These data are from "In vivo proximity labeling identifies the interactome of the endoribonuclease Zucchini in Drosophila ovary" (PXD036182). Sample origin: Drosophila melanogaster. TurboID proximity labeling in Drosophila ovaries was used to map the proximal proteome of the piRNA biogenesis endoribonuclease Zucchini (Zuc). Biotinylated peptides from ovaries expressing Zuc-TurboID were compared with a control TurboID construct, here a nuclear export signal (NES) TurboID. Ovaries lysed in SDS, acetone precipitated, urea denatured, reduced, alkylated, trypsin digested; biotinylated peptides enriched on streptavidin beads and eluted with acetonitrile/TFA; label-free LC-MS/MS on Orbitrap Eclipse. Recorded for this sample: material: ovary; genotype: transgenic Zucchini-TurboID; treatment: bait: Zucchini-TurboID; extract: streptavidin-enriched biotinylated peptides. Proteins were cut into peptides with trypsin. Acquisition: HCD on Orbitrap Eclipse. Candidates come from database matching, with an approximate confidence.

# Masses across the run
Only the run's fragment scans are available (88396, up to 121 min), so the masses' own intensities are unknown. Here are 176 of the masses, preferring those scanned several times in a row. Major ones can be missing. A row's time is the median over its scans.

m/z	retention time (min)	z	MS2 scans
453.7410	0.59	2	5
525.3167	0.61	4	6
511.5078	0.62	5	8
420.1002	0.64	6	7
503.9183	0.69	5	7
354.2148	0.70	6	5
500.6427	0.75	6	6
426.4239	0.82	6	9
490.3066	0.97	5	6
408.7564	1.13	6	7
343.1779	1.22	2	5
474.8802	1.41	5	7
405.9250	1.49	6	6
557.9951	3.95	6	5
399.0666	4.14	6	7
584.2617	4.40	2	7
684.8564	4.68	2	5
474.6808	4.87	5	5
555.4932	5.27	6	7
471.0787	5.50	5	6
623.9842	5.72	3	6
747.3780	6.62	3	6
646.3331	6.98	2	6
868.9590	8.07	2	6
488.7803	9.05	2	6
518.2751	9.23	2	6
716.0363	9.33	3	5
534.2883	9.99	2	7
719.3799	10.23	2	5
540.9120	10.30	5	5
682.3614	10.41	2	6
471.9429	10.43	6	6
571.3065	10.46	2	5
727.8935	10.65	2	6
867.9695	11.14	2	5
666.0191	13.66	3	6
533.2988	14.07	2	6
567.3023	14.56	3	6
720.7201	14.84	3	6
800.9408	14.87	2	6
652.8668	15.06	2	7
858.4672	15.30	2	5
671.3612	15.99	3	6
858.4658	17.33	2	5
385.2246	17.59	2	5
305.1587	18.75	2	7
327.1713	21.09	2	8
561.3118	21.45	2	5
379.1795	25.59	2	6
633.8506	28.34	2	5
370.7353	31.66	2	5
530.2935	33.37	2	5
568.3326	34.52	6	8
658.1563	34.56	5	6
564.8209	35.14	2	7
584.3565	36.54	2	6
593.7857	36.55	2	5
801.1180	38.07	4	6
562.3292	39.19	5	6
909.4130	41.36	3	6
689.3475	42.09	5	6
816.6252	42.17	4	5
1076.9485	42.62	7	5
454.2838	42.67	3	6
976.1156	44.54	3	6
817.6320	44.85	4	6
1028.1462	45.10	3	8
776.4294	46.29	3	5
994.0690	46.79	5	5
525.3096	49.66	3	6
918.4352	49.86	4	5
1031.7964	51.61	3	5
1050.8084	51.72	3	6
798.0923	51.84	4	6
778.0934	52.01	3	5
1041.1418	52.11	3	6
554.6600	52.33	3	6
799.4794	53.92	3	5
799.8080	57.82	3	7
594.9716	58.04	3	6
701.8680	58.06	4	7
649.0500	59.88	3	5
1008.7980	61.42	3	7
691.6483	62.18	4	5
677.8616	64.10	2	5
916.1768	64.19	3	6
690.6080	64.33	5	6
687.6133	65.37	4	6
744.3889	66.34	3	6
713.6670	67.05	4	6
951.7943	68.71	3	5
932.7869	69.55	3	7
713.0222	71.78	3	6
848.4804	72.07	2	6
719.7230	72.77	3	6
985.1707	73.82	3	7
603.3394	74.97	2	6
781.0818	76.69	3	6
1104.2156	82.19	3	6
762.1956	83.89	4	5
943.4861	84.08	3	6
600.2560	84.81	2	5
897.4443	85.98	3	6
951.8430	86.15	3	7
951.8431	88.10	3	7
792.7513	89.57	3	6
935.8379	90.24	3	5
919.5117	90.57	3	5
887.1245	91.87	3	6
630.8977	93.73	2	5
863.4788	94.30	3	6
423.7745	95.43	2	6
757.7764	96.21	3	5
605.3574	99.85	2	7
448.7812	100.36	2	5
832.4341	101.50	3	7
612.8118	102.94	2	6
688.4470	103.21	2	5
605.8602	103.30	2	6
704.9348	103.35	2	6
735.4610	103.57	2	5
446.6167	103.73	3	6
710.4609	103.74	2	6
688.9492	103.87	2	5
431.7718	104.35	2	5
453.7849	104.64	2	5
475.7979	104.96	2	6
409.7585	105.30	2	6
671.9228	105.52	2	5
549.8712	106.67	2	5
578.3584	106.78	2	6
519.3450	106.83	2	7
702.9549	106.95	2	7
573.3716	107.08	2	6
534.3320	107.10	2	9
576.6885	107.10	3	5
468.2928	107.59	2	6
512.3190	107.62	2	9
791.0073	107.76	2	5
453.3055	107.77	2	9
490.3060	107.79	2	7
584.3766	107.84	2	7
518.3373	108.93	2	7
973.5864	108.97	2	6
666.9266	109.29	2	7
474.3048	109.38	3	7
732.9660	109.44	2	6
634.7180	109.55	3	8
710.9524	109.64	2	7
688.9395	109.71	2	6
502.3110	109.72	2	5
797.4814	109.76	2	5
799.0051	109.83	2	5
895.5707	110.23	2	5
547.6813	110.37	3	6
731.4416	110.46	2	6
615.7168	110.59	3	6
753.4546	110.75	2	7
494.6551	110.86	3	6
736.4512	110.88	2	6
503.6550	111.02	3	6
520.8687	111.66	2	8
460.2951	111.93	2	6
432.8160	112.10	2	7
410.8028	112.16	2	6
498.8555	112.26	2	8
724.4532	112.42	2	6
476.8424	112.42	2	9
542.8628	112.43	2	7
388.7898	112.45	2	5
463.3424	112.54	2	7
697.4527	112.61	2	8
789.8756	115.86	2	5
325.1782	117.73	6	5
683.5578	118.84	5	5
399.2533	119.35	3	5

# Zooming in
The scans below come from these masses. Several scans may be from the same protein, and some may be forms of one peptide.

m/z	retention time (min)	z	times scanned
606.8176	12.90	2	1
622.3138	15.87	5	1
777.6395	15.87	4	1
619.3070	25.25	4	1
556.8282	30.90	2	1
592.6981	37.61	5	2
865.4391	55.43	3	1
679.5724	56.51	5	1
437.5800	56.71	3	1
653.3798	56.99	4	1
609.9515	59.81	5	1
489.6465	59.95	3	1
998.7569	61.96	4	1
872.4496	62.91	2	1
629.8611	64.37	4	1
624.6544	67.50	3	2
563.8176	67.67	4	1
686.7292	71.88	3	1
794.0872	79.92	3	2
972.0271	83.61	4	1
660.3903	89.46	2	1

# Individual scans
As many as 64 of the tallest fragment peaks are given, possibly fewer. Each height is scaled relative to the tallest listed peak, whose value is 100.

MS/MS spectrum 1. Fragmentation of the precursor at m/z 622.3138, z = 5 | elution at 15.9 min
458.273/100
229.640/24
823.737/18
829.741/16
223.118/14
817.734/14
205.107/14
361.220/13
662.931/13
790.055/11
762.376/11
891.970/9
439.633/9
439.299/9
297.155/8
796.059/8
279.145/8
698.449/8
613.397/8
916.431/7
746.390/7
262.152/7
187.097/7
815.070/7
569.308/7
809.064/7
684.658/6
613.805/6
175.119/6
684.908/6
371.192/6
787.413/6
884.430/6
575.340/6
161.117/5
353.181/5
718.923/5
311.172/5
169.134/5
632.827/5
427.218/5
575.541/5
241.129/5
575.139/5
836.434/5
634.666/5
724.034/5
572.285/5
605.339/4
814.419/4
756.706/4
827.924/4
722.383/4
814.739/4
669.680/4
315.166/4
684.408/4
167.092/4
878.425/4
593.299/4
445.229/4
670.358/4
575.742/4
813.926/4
Ions assigned: {"y1": 175.119, "y2": 262.152, "y3": 361.220, "y4": 458.273, "y4²⁺": 229.640, "y5²⁺": 311.172, "y6": 722.383, "b10²⁺": 632.827, "b12²⁺": 746.390, "b13²⁺": 827.924, "b14²⁺": 891.970, "b16³⁺": 669.680, "b17³⁺": 724.034, "b18³⁺": 762.376, "b19³⁺": 796.059, "b20³⁺": 829.741, "y6-NH3²⁺": 353.181}
Suggested sequence: VLSRYLRSEC[+57.0215]LNYKHSYDTTYPVSR - near certain
From: Proteasome subunit alpha type-1 (Prosalpha6, P12881)

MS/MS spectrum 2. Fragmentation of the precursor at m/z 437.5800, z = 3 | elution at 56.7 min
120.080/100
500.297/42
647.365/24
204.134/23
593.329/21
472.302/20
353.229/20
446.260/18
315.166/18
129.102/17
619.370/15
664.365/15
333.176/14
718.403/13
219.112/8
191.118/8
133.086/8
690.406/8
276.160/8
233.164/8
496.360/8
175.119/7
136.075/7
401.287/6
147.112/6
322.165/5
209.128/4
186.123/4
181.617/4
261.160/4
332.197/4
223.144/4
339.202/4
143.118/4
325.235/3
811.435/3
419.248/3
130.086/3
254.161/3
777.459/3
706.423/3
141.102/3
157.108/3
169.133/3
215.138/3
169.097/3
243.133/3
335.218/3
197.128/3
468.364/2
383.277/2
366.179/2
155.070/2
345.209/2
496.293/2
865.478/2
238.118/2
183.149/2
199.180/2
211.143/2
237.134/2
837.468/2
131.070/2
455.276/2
Ions assigned: {"y1": 147.112, "y2": 204.134, "y3": 333.176, "y4": 446.260, "y5": 593.329, "y6": 664.365, "y7": 811.435, "b2": 254.161, "b3": 353.229, "b4": 500.297, "b5": 647.365, "b6": 718.403, "b7": 865.478, "y1-H2O": 129.102, "y1-NH3": 130.086, "y2-H2O": 186.123, "y3-H2O": 315.166, "b2-NH3": 237.134, "b3-H2O": 335.218, "a3": 325.235, "a4": 472.302, "a5": 619.370, "a6": 690.406, "int. PV-CO": 169.133, "int. FA-CO": 191.118, "int. PV": 197.128, "int. LE-CO": 215.138, "int. FA": 219.112, "int. FL-CO": 233.164, "int. LE": 243.133, "int. FL": 261.160, "int. AFL": 332.197, "int. FFA": 366.179, "imm. F": 120.080}
Suggested sequence: RPVFFAFLEGK - near certain
From: Relative of woc, isoform C (row, A0A0B4KER0)

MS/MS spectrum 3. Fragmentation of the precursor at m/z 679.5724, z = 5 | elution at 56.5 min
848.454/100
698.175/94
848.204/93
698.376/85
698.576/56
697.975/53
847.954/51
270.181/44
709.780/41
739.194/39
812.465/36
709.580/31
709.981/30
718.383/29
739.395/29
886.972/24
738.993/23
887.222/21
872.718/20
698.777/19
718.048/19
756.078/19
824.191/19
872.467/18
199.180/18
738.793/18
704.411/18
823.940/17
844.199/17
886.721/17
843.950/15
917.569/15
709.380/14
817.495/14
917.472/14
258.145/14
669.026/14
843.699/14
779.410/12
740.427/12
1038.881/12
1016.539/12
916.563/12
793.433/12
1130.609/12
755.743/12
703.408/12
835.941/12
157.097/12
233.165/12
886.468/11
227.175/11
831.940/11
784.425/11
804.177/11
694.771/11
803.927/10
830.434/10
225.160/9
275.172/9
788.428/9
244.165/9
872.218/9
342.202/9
Ions assigned: {"y2": 244.165, "y14²⁺": 831.940, "y17³⁺": 669.026, "y18³⁺": 718.048, "y19³⁺": 755.743, "y20³⁺": 793.433, "b7": 788.428, "b8": 917.472, "b9": 1016.539, "y15-H2O²⁺": 886.972, "y18³⁺+i": 718.383, "y19³⁺+i": 756.078}
Suggested sequence: FVEKGNLEVLLFTLQSKMRANNQKPYTPK - very likely
From: Spectrin beta chain (beta-Spec, Q00963)

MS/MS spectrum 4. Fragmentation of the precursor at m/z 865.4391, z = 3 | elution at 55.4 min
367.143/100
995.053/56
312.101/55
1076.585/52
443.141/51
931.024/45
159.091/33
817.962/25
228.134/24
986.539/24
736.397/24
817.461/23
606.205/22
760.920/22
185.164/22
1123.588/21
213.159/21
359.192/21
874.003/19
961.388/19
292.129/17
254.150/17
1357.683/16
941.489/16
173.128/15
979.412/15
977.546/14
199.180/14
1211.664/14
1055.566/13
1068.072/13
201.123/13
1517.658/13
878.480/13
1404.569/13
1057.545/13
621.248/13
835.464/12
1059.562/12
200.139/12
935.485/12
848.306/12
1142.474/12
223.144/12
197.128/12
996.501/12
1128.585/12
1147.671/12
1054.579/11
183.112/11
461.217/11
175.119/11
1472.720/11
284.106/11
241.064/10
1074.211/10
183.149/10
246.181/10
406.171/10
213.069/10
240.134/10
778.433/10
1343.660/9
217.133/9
Ions assigned: {"y2": 246.181, "y6": 736.397, "y7": 835.464, "y9": 1123.588, "y12²⁺": 760.920, "y13²⁺": 817.461, "y14²⁺": 874.003, "y15²⁺": 931.024, "y16²⁺": 995.053, "y17²⁺": 1076.585, "b2": 241.064, "b3": 312.101, "b4": 443.141, "b5": 606.205, "b7": 848.306, "b8": 961.388, "b11": 1343.660, "y16-NH3²⁺": 986.539, "y17-NH3²⁺": 1068.072, "a2": 213.069, "a3": 284.106, "int. VT-CO": 173.128, "int. VT-H2O": 183.112, "int. NI-CO": 200.139, "int. VT": 201.123, "int. NI": 228.134, "int. YQ": 292.129, "int. YQN": 406.171, "y13²⁺+i": 817.962}
Suggested sequence: C[+39.9949]PAMYQNIIRIQKC[+57.0215]VTFNQVK - likely
From: Tryptophan--tRNA ligase, cytoplasmic (TrpRS, Q0KI98), if the peptide is right

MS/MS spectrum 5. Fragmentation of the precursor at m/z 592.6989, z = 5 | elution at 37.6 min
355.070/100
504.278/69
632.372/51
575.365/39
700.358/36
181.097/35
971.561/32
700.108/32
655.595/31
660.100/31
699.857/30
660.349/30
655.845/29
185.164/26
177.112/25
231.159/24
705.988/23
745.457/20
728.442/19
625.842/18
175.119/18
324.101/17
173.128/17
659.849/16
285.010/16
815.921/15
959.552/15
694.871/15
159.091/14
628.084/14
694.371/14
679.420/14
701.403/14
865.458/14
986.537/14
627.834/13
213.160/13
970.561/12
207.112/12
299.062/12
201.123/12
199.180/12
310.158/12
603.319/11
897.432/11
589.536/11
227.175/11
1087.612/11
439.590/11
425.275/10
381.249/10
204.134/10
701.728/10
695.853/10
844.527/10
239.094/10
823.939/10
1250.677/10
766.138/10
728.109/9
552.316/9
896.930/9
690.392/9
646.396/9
Ions assigned: {"y1": 175.119, "y4": 504.278, "y5": 632.372, "y6": 745.457, "y7": 844.527, "y8": 959.552, "y9": 1087.612, "y10": 1250.677, "y10²⁺": 625.842, "y11²⁺": 694.371, "y13²⁺": 815.921, "y14²⁺": 865.458, "b2": 324.101, "b17³⁺": 705.988, "imm. W": 159.091, "y11²⁺+i": 694.871}
Suggested sequence: YC[+57.0215]QVGRLSHEVGWHYQDVIKSLER - near certain
From: Large ribosomal subunit protein uL13 (RpL13A, Q9VNE9)

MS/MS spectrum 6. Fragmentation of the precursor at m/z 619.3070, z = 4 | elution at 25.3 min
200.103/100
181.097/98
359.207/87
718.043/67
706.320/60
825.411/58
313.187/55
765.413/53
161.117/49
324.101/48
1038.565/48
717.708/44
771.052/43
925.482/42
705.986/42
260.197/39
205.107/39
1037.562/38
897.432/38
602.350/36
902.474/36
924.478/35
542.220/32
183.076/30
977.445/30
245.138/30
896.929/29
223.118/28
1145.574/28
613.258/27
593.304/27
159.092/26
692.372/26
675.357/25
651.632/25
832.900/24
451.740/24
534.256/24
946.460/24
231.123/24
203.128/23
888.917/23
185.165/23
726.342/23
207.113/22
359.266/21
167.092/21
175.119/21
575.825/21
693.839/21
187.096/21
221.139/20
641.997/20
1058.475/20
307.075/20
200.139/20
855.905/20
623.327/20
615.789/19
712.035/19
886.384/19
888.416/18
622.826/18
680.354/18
Against scan 5, the neutral mass is about 485.26 Da lighter. Recurring here: that scan's b2 and b17³⁺. Moved by the same mass, divided by the ion's charge: that scan's y6 to 260.197 (y2 here), y7 to 359.266 (y3 here), y9 to 602.350 (y5 here), y10 to 765.413 (y6 here), y11²⁺ to 451.740 (y7²⁺ here).
Ions assigned: {"y2": 260.197, "y3": 359.266, "y5": 602.350, "y6": 765.413, "y7": 902.474, "y7²⁺": 451.740, "y9": 1145.574, "y10²⁺": 622.826, "y16³⁺": 641.997, "y18³⁺": 717.708, "y19³⁺": 771.052, "b2": 324.101, "b10²⁺": 615.789, "b12²⁺": 693.839, "b17²⁺": 1058.475, "b17³⁺": 705.986, "b8-H2O": 946.460, "prec³⁺": 825.411, "imm. W": 159.092, "y10²⁺+i": 623.327, "b17³⁺+i": 706.320, "y18³⁺+i": 718.043}
Suggested sequence: YC[+57.0215]QVGRLSHEVGWHYQDVIK - near certain
From: Large ribosomal subunit protein uL13 (RpL13A, Q9VNE9)

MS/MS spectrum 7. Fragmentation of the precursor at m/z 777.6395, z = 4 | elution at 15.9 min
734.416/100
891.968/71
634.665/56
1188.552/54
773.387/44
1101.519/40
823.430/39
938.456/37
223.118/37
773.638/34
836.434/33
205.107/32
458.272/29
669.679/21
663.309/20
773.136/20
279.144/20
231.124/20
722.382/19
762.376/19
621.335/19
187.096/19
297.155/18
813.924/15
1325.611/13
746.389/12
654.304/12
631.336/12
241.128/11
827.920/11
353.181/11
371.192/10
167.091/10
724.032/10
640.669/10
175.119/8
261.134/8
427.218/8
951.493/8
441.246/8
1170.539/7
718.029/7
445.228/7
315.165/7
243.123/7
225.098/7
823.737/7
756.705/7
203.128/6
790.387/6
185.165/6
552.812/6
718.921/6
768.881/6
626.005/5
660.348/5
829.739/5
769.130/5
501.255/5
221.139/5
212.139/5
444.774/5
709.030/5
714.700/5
The same neutral mass as scan 1, in a different charge state and at about the same time. Shared peaks include that scan's b14²⁺, b16³⁺, b17³⁺, b18³⁺, b20³⁺, y1, y4 and y6.
Ions assigned: {"y1": 175.119, "y4": 458.272, "y5": 621.335, "y6": 722.382, "y7": 823.430, "y8": 938.456, "y9": 1101.519, "y10": 1188.552, "y11": 1325.611, "y11²⁺": 663.309, "b7²⁺": 444.774, "b9²⁺": 552.812, "b12²⁺": 746.389, "b13²⁺": 827.920, "b14²⁺": 891.968, "b15³⁺": 640.669, "b16³⁺": 669.679, "b17³⁺": 724.032, "b18³⁺": 762.376, "b20³⁺": 829.739, "y4-NH3": 441.246, "y6-NH3²⁺": 353.181, "y10-H2O": 1170.539, "y11-H2O²⁺": 654.304, "b15-H2O²⁺": 951.493, "a2": 185.165, "prec-H2O⁴⁺": 773.136, "prec-NH3⁴⁺": 773.387, "int. HS": 225.098, "prec-NH3⁴⁺+i": 773.638}
Suggested sequence: VLSRYLRSEC[+57.0215]LNYKHSYDTTYPVSR - near certain
From: Proteasome subunit alpha type-1 (Prosalpha6, P12881)

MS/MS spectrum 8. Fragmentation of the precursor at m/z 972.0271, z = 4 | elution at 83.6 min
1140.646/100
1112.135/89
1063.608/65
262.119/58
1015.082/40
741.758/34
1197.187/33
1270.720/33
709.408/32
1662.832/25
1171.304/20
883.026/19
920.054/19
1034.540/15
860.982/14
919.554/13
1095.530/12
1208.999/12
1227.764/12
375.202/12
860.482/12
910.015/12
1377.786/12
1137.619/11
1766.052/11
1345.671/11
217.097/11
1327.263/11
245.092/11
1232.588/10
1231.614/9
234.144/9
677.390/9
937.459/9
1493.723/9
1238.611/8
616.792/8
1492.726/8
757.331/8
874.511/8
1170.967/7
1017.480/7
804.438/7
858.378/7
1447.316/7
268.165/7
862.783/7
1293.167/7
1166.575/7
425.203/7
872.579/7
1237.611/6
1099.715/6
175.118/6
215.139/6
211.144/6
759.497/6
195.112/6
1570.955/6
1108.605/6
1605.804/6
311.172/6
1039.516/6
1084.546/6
Ions assigned: {"y1": 175.118, "y10": 1034.540, "y16²⁺": 860.482, "y17²⁺": 910.015, "y19²⁺": 1015.082, "y20²⁺": 1063.608, "y20³⁺": 709.408, "y21²⁺": 1112.135, "y21³⁺": 741.758, "y22²⁺": 1140.646, "y23²⁺": 1197.187, "y24²⁺": 1270.720, "y25²⁺": 1327.263, "y26²⁺": 1377.786, "y33³⁺": 1170.967, "b2": 262.119, "b3": 375.202, "b11²⁺": 616.792, "b13": 1492.726, "b14": 1605.804, "b15": 1662.832, "b2-NH3": 245.092, "int. PP": 195.112, "int. PL": 211.144, "int. LT": 215.139, "int. LGP": 268.165, "y16²⁺+i": 860.982, "y33³⁺+i": 1171.304, "b13+i": 1493.723}
Suggested sequence: FNLTSGC[+57.0215]ITHTIFLGPPPLVLTTTLRPGFPAAFATR - very likely
From: NudC domain-containing protein 1 (HSP20, Q9VYT5)
Further peaks fit a co-eluting peptide: NMITGTSQADC[+57.0215]AVLIVAAGTGEFEAGISK (3+, m/z 971.14): y2 234.144, y9 937.459, y11 1095.530, y12 1166.575, y13 1237.611

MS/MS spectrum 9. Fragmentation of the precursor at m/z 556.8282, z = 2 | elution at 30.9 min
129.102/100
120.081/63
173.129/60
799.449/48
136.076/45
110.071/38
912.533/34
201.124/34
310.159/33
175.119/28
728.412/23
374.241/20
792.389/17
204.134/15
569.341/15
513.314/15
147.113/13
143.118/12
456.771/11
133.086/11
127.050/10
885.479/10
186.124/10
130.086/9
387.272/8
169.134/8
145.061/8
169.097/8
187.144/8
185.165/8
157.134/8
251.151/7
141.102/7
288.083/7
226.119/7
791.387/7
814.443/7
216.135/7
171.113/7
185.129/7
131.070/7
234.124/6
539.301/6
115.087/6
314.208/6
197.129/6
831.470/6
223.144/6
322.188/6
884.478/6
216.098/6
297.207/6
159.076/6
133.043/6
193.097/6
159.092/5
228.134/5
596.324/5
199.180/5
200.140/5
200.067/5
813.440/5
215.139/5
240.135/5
Ions assigned: {"y1": 147.113, "y2": 204.134, "y4": 374.241, "y5": 728.412, "y6": 799.449, "y7": 912.533, "y7²⁺": 456.771, "y8²⁺": 513.314, "b2": 201.124, "b3": 314.208, "y1-H2O": 129.102, "y1-NH3": 130.086, "y2-H2O": 186.124, "a2": 173.129, "int. GLG": 228.134, "int. IAK[+226.0776]": 539.301, "int. IAK[+226.0776]G": 596.324}
Suggested sequence: SLIAK[+226.0776]GLGK - very likely
From: Relative of woc, isoform C (row, A0A0B4KER0)

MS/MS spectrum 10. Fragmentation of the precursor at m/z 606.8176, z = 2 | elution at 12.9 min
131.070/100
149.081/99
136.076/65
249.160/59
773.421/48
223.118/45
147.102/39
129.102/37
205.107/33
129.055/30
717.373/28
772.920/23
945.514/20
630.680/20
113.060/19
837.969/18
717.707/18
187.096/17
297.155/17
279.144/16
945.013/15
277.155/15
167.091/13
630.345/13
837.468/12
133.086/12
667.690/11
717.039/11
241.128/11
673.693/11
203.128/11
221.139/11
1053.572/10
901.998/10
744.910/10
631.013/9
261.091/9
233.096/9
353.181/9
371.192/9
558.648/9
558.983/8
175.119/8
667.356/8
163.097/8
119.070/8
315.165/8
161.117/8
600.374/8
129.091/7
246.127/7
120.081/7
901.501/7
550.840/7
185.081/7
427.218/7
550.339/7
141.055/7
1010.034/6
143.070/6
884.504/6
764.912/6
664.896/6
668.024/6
Ions assigned: none
Suggested sequence: no peptide assigned

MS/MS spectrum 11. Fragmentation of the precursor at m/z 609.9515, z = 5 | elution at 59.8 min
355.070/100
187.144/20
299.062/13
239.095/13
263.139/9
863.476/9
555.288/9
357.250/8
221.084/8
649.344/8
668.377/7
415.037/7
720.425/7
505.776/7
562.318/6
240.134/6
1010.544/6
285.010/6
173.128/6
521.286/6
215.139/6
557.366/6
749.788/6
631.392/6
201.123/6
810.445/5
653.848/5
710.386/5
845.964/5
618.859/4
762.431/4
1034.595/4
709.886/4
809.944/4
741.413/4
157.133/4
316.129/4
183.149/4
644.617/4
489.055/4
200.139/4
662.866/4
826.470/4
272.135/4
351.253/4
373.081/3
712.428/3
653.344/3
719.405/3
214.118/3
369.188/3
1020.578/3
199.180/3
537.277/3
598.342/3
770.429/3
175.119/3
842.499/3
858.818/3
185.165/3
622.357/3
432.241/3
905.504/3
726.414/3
Ions assigned: {"y1": 175.119, "y4": 521.286, "y5": 649.344, "y6": 762.431, "y7": 863.476, "y7²⁺": 432.241, "y8": 1010.544, "y8²⁺": 505.776, "y9²⁺": 562.318, "y10²⁺": 618.859, "y21³⁺": 826.470, "y22³⁺": 858.818, "b2": 215.139, "b16²⁺": 905.504, "a2": 187.144}
Suggested sequence: TIEKPPKFVEKGNLEVLLFTLQSKMR - very likely
From: Spectrin beta chain (beta-Spec, Q00963)

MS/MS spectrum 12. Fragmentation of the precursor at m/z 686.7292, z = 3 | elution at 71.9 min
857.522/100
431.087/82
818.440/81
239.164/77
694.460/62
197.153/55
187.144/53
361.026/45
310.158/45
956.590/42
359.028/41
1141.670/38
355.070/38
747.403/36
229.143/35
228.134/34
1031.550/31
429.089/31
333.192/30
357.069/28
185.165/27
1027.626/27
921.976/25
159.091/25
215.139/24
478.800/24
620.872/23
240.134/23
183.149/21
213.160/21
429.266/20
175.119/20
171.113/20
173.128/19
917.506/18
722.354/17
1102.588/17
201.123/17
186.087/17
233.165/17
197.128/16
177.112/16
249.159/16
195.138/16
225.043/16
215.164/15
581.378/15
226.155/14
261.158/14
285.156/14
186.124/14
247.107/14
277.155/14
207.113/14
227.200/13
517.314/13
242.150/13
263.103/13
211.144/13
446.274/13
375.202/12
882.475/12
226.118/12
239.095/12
Ions assigned: {"y2": 333.192, "y3": 446.274, "y4": 517.314, "y6": 747.403, "y7": 818.440, "y8": 917.506, "y9": 1031.550, "y10": 1102.588, "b5": 581.378, "b6": 694.460, "b7": 857.522, "b7²⁺": 429.266, "b8": 956.590, "b8²⁺": 478.800, "b9": 1027.626, "b10": 1141.670, "b11²⁺": 620.872, "b3-H2O²⁺": 175.119, "int. VAN": 285.156, "imm. W": 159.091}
Suggested sequence: RPLLTLYVANVATEALWK - near certain
From: RE12402p (Dmel\CG11737, Q9VHQ5)

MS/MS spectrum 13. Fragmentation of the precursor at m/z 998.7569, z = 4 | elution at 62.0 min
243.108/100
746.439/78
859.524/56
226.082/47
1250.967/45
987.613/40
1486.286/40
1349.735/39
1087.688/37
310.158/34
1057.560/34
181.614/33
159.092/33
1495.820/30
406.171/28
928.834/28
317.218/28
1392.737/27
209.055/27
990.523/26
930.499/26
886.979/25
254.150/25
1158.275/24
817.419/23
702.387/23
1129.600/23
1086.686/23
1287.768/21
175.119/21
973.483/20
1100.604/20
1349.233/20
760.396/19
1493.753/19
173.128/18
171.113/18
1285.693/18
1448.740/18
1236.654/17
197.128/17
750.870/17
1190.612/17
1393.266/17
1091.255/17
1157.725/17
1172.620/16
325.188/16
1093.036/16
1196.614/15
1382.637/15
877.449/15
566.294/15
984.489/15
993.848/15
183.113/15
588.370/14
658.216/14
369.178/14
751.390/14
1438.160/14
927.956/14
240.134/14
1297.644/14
Ions assigned: {"y3": 317.218, "y6": 588.370, "y8": 746.439, "y9": 859.524, "y10": 987.613, "y11": 1086.686, "y12": 1157.725, "y27³⁺": 990.523, "b2": 243.108, "b3": 406.171, "b2-NH3": 226.082, "imm. W": 159.092, "y11+i": 1087.688}
Suggested sequence: NQYDSDVTVWSPQGRLHQVEYAMEAVKLGTATVGLK with an M+1 precursor - likely
From: Proteasome subunit alpha type-1 (Prosalpha6, P12881), if the peptide is right

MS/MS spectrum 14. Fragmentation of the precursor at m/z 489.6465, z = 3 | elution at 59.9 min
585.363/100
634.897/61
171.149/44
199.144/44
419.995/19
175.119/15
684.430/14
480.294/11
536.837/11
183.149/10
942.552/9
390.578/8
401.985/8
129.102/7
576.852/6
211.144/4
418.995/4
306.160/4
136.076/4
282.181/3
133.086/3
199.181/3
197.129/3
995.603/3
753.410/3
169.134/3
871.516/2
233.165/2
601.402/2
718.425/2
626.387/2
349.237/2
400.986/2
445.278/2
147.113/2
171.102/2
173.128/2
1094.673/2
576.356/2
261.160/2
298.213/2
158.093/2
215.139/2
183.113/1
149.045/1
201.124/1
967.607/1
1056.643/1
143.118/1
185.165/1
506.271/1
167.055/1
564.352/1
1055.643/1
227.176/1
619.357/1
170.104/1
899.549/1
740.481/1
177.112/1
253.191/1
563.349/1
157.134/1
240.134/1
Ions assigned: {"y1": 175.119, "y5": 601.402, "y8²⁺": 480.294, "y9²⁺": 536.837, "y10²⁺": 585.363, "y10³⁺": 390.578, "y11²⁺": 634.897, "y12²⁺": 684.430, "b2": 199.144, "b3": 298.213, "y1-NH3": 158.093, "y6-NH3": 740.481, "y7-NH3": 871.516, "y8-NH3": 942.552, "y9-NH3": 1055.643, "y10-H2O²⁺": 576.356, "y10-NH3²⁺": 576.852, "y11-NH3²⁺": 626.387, "a2": 171.149, "int. VP-CO": 169.134, "int. PI-CO": 183.149, "int. VP": 197.129, "int. PI": 211.144, "int. LT": 215.139, "int. PIA": 282.181, "y9-NH3+i": 1056.643}
Suggested sequence: VVVPIAMRVLTLR - near certain
From: Large ribosomal subunit protein uL13 (RpL13A, Q9VNE9)

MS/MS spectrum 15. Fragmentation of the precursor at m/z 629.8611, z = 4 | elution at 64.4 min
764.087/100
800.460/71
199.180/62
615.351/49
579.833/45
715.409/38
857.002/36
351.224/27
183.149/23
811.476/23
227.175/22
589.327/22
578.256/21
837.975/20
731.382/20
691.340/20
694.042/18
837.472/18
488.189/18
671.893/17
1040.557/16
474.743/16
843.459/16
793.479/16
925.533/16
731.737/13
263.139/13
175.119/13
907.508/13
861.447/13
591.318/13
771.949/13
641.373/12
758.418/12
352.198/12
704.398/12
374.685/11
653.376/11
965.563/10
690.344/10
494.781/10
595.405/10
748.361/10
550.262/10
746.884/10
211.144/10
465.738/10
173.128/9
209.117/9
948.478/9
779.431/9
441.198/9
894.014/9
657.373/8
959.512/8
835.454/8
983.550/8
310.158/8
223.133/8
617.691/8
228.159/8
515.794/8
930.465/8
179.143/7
Ions assigned: {"y1": 175.119, "y6²⁺": 351.224, "y9²⁺": 494.781, "y11²⁺": 579.833, "y12²⁺": 615.351, "y13²⁺": 671.893, "y14²⁺": 715.409, "y15²⁺": 771.949, "y16²⁺": 800.460, "y17²⁺": 857.002, "y18²⁺": 925.533, "y20²⁺": 1040.557, "y20³⁺": 694.042, "y21³⁺": 731.737, "y22³⁺": 764.087, "b2": 227.175, "a2": 199.180, "int. IP-CO": 183.149, "int. IP": 211.144, "int. PIDD": 441.198, "int. PIDDH": 578.256, "int. PIDDHL": 691.340}
Suggested sequence: IIPIDDHLGISIAGLTADARVLSR - near certain
From: Proteasome subunit alpha type-1 (Prosalpha6, P12881)

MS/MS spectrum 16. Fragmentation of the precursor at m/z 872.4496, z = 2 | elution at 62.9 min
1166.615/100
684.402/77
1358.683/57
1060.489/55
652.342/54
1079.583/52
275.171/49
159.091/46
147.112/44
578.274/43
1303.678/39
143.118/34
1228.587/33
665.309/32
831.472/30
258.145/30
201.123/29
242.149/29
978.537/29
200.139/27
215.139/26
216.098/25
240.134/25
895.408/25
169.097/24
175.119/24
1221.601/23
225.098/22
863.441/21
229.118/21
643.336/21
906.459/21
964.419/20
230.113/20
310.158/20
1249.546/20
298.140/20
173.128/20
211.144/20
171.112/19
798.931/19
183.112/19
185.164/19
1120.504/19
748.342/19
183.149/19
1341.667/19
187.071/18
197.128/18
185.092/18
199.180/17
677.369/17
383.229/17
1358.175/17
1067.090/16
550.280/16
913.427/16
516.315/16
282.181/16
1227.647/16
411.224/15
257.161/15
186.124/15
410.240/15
Ions assigned: {"y1": 147.112, "y3": 275.171, "y5": 516.315, "y7": 684.402, "y8": 831.472, "y9": 978.537, "y10": 1079.583, "y11": 1166.615, "y12": 1303.678, "y12²⁺": 652.342, "b5": 578.274, "b6": 665.309, "b8": 913.427, "b9": 1060.489, "b11": 1228.587, "b12": 1341.667, "y2-H2O": 200.139, "y2-NH3": 201.123, "y3-H2O": 257.161, "y3-NH3": 258.145, "y12-H2O²⁺": 643.336, "b7-H2O": 748.342, "b8-H2O": 895.408, "a5": 550.280, "prec-H2O²⁺": 863.441, "int. PA": 169.097, "int. HS": 225.098, "int. LQ": 242.149, "int. PAL": 282.181, "int. PALQ": 410.240}
Suggested sequence: C[+39.9949]ALIHSTFFPALQGAK - likely
From: Tryptophan--tRNA ligase, cytoplasmic (TrpRS, Q0KI98), if the peptide is right

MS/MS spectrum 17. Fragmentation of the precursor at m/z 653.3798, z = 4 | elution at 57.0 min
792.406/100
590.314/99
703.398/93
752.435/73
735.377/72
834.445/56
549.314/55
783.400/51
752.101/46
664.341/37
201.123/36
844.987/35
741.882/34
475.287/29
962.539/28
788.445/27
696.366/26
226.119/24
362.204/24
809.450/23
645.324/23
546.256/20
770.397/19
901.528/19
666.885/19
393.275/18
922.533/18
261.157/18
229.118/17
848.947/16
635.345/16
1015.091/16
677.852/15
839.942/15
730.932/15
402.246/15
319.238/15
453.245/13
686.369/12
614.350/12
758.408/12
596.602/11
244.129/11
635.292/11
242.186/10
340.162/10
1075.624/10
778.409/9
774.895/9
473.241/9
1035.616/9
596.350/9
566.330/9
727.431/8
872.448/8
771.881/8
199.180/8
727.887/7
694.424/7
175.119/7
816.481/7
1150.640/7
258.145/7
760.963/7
Ions assigned: {"y1": 175.119, "y4": 402.246, "y5": 549.314, "y6": 664.341, "y7": 735.377, "y8": 834.445, "y9": 962.539, "y10": 1075.624, "y13²⁺": 666.885, "y14²⁺": 730.932, "y15²⁺": 788.445, "y16²⁺": 844.987, "y17²⁺": 901.528, "y19²⁺": 1015.091, "y21³⁺": 752.101, "y22⁴⁺": 596.350, "b2": 229.118, "b6": 696.366, "b7": 809.450, "b8": 922.533, "b9": 1035.616, "b10": 1150.640, "a2": 201.123, "int. PQ": 226.119, "int. LK": 242.186, "int. DK": 244.129, "int. SGL": 258.145, "int. PQN": 340.162, "int. PQNL": 453.245, "int. PQNLL": 566.330, "y22⁴⁺+i": 596.602, "y21³⁺+i": 752.435}
Suggested sequence: DLKPQNLLIDKSGLIKVADFGLGR - near certain
From: Cyclin-dependent kinase 1 (Cdk1, P23572)

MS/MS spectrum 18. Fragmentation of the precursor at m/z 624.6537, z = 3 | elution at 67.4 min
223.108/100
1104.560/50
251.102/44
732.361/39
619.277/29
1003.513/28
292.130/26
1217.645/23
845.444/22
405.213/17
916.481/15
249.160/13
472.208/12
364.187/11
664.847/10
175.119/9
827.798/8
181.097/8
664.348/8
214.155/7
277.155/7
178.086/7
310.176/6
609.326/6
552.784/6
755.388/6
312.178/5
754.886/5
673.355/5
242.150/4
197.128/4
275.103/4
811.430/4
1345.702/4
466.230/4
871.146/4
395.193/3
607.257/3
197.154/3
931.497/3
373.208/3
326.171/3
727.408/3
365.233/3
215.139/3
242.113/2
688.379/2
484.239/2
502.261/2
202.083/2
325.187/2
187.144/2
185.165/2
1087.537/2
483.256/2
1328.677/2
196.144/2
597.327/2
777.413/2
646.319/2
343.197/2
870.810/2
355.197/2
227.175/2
Ions assigned: {"y1": 175.119, "y2": 312.178, "y3": 472.208, "y4": 619.277, "y5": 732.361, "y6": 845.444, "y7": 916.481, "y8": 1003.513, "y8²⁺": 502.261, "y9": 1104.560, "y9²⁺": 552.784, "y10": 1217.645, "y10²⁺": 609.326, "y11": 1345.702, "y11²⁺": 673.355, "y12²⁺": 754.886, "y13²⁺": 811.430, "b2": 251.102, "b3": 364.187, "y9-NH3": 1087.537, "y11-NH3": 1328.677, "y11-H2O²⁺": 664.348, "y11-NH3²⁺": 664.847, "a2": 223.108, "int. IT-CO": 187.144, "int. IT-H2O": 197.128, "int. QI-CO": 214.155, "int. IT": 215.139, "int. IL": 227.175, "int. QI": 242.150, "int. YL-CO": 249.160, "int. YL": 277.155, "int. YQ": 292.130, "int. QIT-H2O": 325.187, "int. QIT": 343.197, "int. ITSA": 373.208, "int. LYQ": 405.213, "y12²⁺+i": 755.388}
Suggested sequence: SYLYQITSAILFC[+57.0215]HR - near certain
From: Cyclin-dependent kinase 1 (Cdk1, P23572)

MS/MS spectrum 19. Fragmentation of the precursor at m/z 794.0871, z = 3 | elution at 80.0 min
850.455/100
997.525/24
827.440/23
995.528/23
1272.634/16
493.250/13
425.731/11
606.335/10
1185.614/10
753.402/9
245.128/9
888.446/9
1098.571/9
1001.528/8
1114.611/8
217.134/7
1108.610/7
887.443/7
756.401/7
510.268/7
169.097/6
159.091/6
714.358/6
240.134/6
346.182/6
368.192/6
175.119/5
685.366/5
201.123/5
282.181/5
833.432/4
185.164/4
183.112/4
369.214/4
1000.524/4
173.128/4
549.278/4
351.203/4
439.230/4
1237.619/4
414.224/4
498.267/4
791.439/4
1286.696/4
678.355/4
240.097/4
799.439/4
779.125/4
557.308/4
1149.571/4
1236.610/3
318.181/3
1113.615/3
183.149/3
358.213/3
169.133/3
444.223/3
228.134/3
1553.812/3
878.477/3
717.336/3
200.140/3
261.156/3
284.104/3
Ions assigned: {"y1": 175.119, "y3": 346.182, "y4": 493.250, "y5": 606.335, "y6": 753.402, "y7": 850.455, "y7²⁺": 425.731, "y8": 997.525, "y9": 1098.571, "y10": 1185.614, "y11": 1272.634, "y14": 1553.812, "b3": 318.181, "b6": 557.308, "b7": 685.366, "b8": 756.401, "b9": 827.440, "b11": 995.528, "b12": 1108.610, "y7-NH3": 833.432, "a9": 799.439, "int. PA": 169.097, "int. IS-CO": 173.128, "int. IS-H2O": 183.112, "int. IS": 201.123, "int. FP-CO": 217.134, "int. PAA": 240.134, "int. FP": 245.128, "int. PAI": 282.181, "int. PFI": 358.213, "int. PAAQ": 368.192, "int. PAIS": 369.214, "int. PAAQA": 439.230, "int. PAAQAA": 510.268}
Suggested sequence: IGFPAAQAAPAISSTFPFIFGNR - near certain
From: Tryptophan--tRNA ligase, cytoplasmic (TrpRS, Q0KI98)

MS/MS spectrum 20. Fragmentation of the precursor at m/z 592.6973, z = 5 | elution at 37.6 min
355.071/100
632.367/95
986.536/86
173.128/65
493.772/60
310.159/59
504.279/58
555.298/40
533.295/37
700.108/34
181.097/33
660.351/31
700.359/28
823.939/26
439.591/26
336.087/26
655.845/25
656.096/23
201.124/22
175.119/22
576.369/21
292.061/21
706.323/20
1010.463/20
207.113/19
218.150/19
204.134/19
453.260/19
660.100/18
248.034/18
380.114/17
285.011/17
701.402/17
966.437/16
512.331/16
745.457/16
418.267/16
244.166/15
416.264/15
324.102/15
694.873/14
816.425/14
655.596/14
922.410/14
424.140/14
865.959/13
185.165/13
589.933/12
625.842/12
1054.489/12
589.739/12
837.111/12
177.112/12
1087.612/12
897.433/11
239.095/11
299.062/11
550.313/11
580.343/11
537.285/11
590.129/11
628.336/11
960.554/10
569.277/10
The same precursor as scan 5 and at about the same time. Shared peaks include that scan's b2, y1, y4, y5, y6, y9 and y10²⁺.
Ions assigned: {"y1": 175.119, "y4": 504.279, "y5": 632.367, "y6": 745.457, "y9": 1087.612, "y10²⁺": 625.842, "b2": 324.102}
Suggested sequence: YC[+57.0215]QVGRLSHEVGWHYQDVIKSLER - very likely
From: Large ribosomal subunit protein uL13 (RpL13A, Q9VNE9)

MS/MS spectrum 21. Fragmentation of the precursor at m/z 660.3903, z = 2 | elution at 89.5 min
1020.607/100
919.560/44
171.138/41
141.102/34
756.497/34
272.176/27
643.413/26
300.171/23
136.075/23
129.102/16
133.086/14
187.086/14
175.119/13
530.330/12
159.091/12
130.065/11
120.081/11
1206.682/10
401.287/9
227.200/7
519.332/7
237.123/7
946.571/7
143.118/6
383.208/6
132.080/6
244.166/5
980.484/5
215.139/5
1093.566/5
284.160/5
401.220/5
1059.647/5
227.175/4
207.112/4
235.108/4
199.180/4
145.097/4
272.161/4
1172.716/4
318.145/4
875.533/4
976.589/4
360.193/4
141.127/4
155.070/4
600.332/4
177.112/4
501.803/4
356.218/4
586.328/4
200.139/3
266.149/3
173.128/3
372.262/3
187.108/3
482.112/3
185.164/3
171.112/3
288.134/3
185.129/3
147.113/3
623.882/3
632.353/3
Ions assigned: {"y1": 175.119, "y3": 401.287, "y4": 530.330, "y5": 643.413, "y6": 756.497, "y7": 919.560, "y8": 1020.607, "y9": 1206.682, "b2": 300.171, "b3": 401.220, "y8-H2O²⁺": 501.803, "b3-H2O": 383.208, "a2": 272.176, "int. LL-CO": 199.180, "int. LL": 227.175, "int. WT": 288.134, "int. LLE": 356.218, "imm. Y": 136.075, "imm. W": 159.091}
Suggested sequence: LWTYLLELLR - near certain
From: Spectrin beta chain (beta-Spec, Q00963)

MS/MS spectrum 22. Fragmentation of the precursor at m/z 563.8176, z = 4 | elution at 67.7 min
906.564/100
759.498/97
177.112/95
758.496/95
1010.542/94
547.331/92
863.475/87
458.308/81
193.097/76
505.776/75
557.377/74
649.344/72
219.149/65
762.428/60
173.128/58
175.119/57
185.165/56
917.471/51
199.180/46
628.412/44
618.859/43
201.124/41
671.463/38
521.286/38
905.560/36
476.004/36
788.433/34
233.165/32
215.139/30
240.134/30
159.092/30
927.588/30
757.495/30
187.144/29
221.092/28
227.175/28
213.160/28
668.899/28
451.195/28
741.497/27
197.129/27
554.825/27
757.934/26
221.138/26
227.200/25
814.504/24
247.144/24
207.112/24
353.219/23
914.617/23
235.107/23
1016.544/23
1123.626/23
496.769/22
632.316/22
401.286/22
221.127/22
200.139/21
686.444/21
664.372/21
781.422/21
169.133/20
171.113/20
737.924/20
Compared with scan 11, the neutral mass is about 793.48 Da lighter. Shared peaks include that scan's y1, y4, y5, y6, y7, y8, y8²⁺ and y10²⁺.
Ions assigned: {"y1": 175.119, "y4": 521.286, "y5": 649.344, "y6": 762.428, "y7": 863.475, "y8": 1010.542, "y8²⁺": 505.776, "y9": 1123.626, "y10²⁺": 618.859, "b2": 247.144, "b7": 788.433, "b8": 917.471, "b9": 1016.544, "y5-NH3": 632.316, "y8-H2O²⁺": 496.769, "a2": 219.149}
Suggested sequence: FVEKGNLEVLLFTLQSKMR - near certain
From: Spectrin beta chain (beta-Spec, Q00963)

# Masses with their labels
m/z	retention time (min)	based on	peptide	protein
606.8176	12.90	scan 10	not assigned	-
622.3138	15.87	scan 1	VLSRYLRSEC[+57.0215]LNYKHSYDTTYPVSR	Prosalpha6
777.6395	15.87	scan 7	VLSRYLRSEC[+57.0215]LNYKHSYDTTYPVSR	Prosalpha6
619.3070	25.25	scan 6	YC[+57.0215]QVGRLSHEVGWHYQDVIK	RpL13A
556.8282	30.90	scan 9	SLIAK[+226.0776]GLGK	row
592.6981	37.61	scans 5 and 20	YC[+57.0215]QVGRLSHEVGWHYQDVIKSLER	RpL13A
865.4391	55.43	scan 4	C[+39.9949]PAMYQNIIRIQKC[+57.0215]VTFNQVK (uncertain)	TrpRS, if the peptide is right
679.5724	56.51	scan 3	FVEKGNLEVLLFTLQSKMRANNQKPYTPK	beta-Spec
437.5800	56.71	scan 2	RPVFFAFLEGK	row
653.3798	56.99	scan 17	DLKPQNLLIDKSGLIKVADFGLGR	Cdk1
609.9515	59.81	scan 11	TIEKPPKFVEKGNLEVLLFTLQSKMR	beta-Spec
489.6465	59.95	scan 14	VVVPIAMRVLTLR	RpL13A
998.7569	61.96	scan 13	NQYDSDVTVWSPQGRLHQVEYAMEAVKLGTATVGLK with an M+1 precursor (uncertain)	Prosalpha6, if the peptide is right
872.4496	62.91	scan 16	C[+39.9949]ALIHSTFFPALQGAK (uncertain)	TrpRS, if the peptide is right
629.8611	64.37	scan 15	IIPIDDHLGISIAGLTADARVLSR	Prosalpha6
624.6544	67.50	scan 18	SYLYQITSAILFC[+57.0215]HR	Cdk1
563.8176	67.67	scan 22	FVEKGNLEVLLFTLQSKMR	beta-Spec
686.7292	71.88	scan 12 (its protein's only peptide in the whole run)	RPLLTLYVANVATEALWK	RE12402p (Q9VHQ5) (rests on one peptide)
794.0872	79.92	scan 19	IGFPAAQAAPAISSTFPFIFGNR	TrpRS
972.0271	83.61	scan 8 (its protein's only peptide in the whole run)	FNLTSGC[+57.0215]ITHTIFLGPPPLVLTTTLRPGFPAAFATR	HSP20 (rests on one peptide)
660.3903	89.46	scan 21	LWTYLLELLR	beta-Spec

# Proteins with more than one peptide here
- Scans 1, 7 and 15: 2 peptides of Proteasome subunit alpha type-1 (Prosalpha6, P12881). These scans cover residues 63-107 of its 279 residues. Scan 13 may belong here too.
- Scans 2 and 9: 2 peptides of Relative of woc, isoform C (row, A0A0B4KER0). These scans cover residues 676-684 and 972-982 of its 1301 residues.
- Scans 3, 11, 21 and 22: 4 peptides of Spectrin beta chain (beta-Spec, Q00963). These scans cover residues 345-380 and 505-514 of its 2291 residues.
- Scans 5, 6, 14 and 20: 3 peptides of Large ribosomal subunit protein uL13 (RpL13A, Q9VNE9). These scans cover residues 120-132 and 137-160 of its 205 residues.
- Scans 17 and 18: 2 peptides of Cyclin-dependent kinase 1 (Cdk1, P23572). These scans cover residues 107-121 and 128-151 of its 297 residues.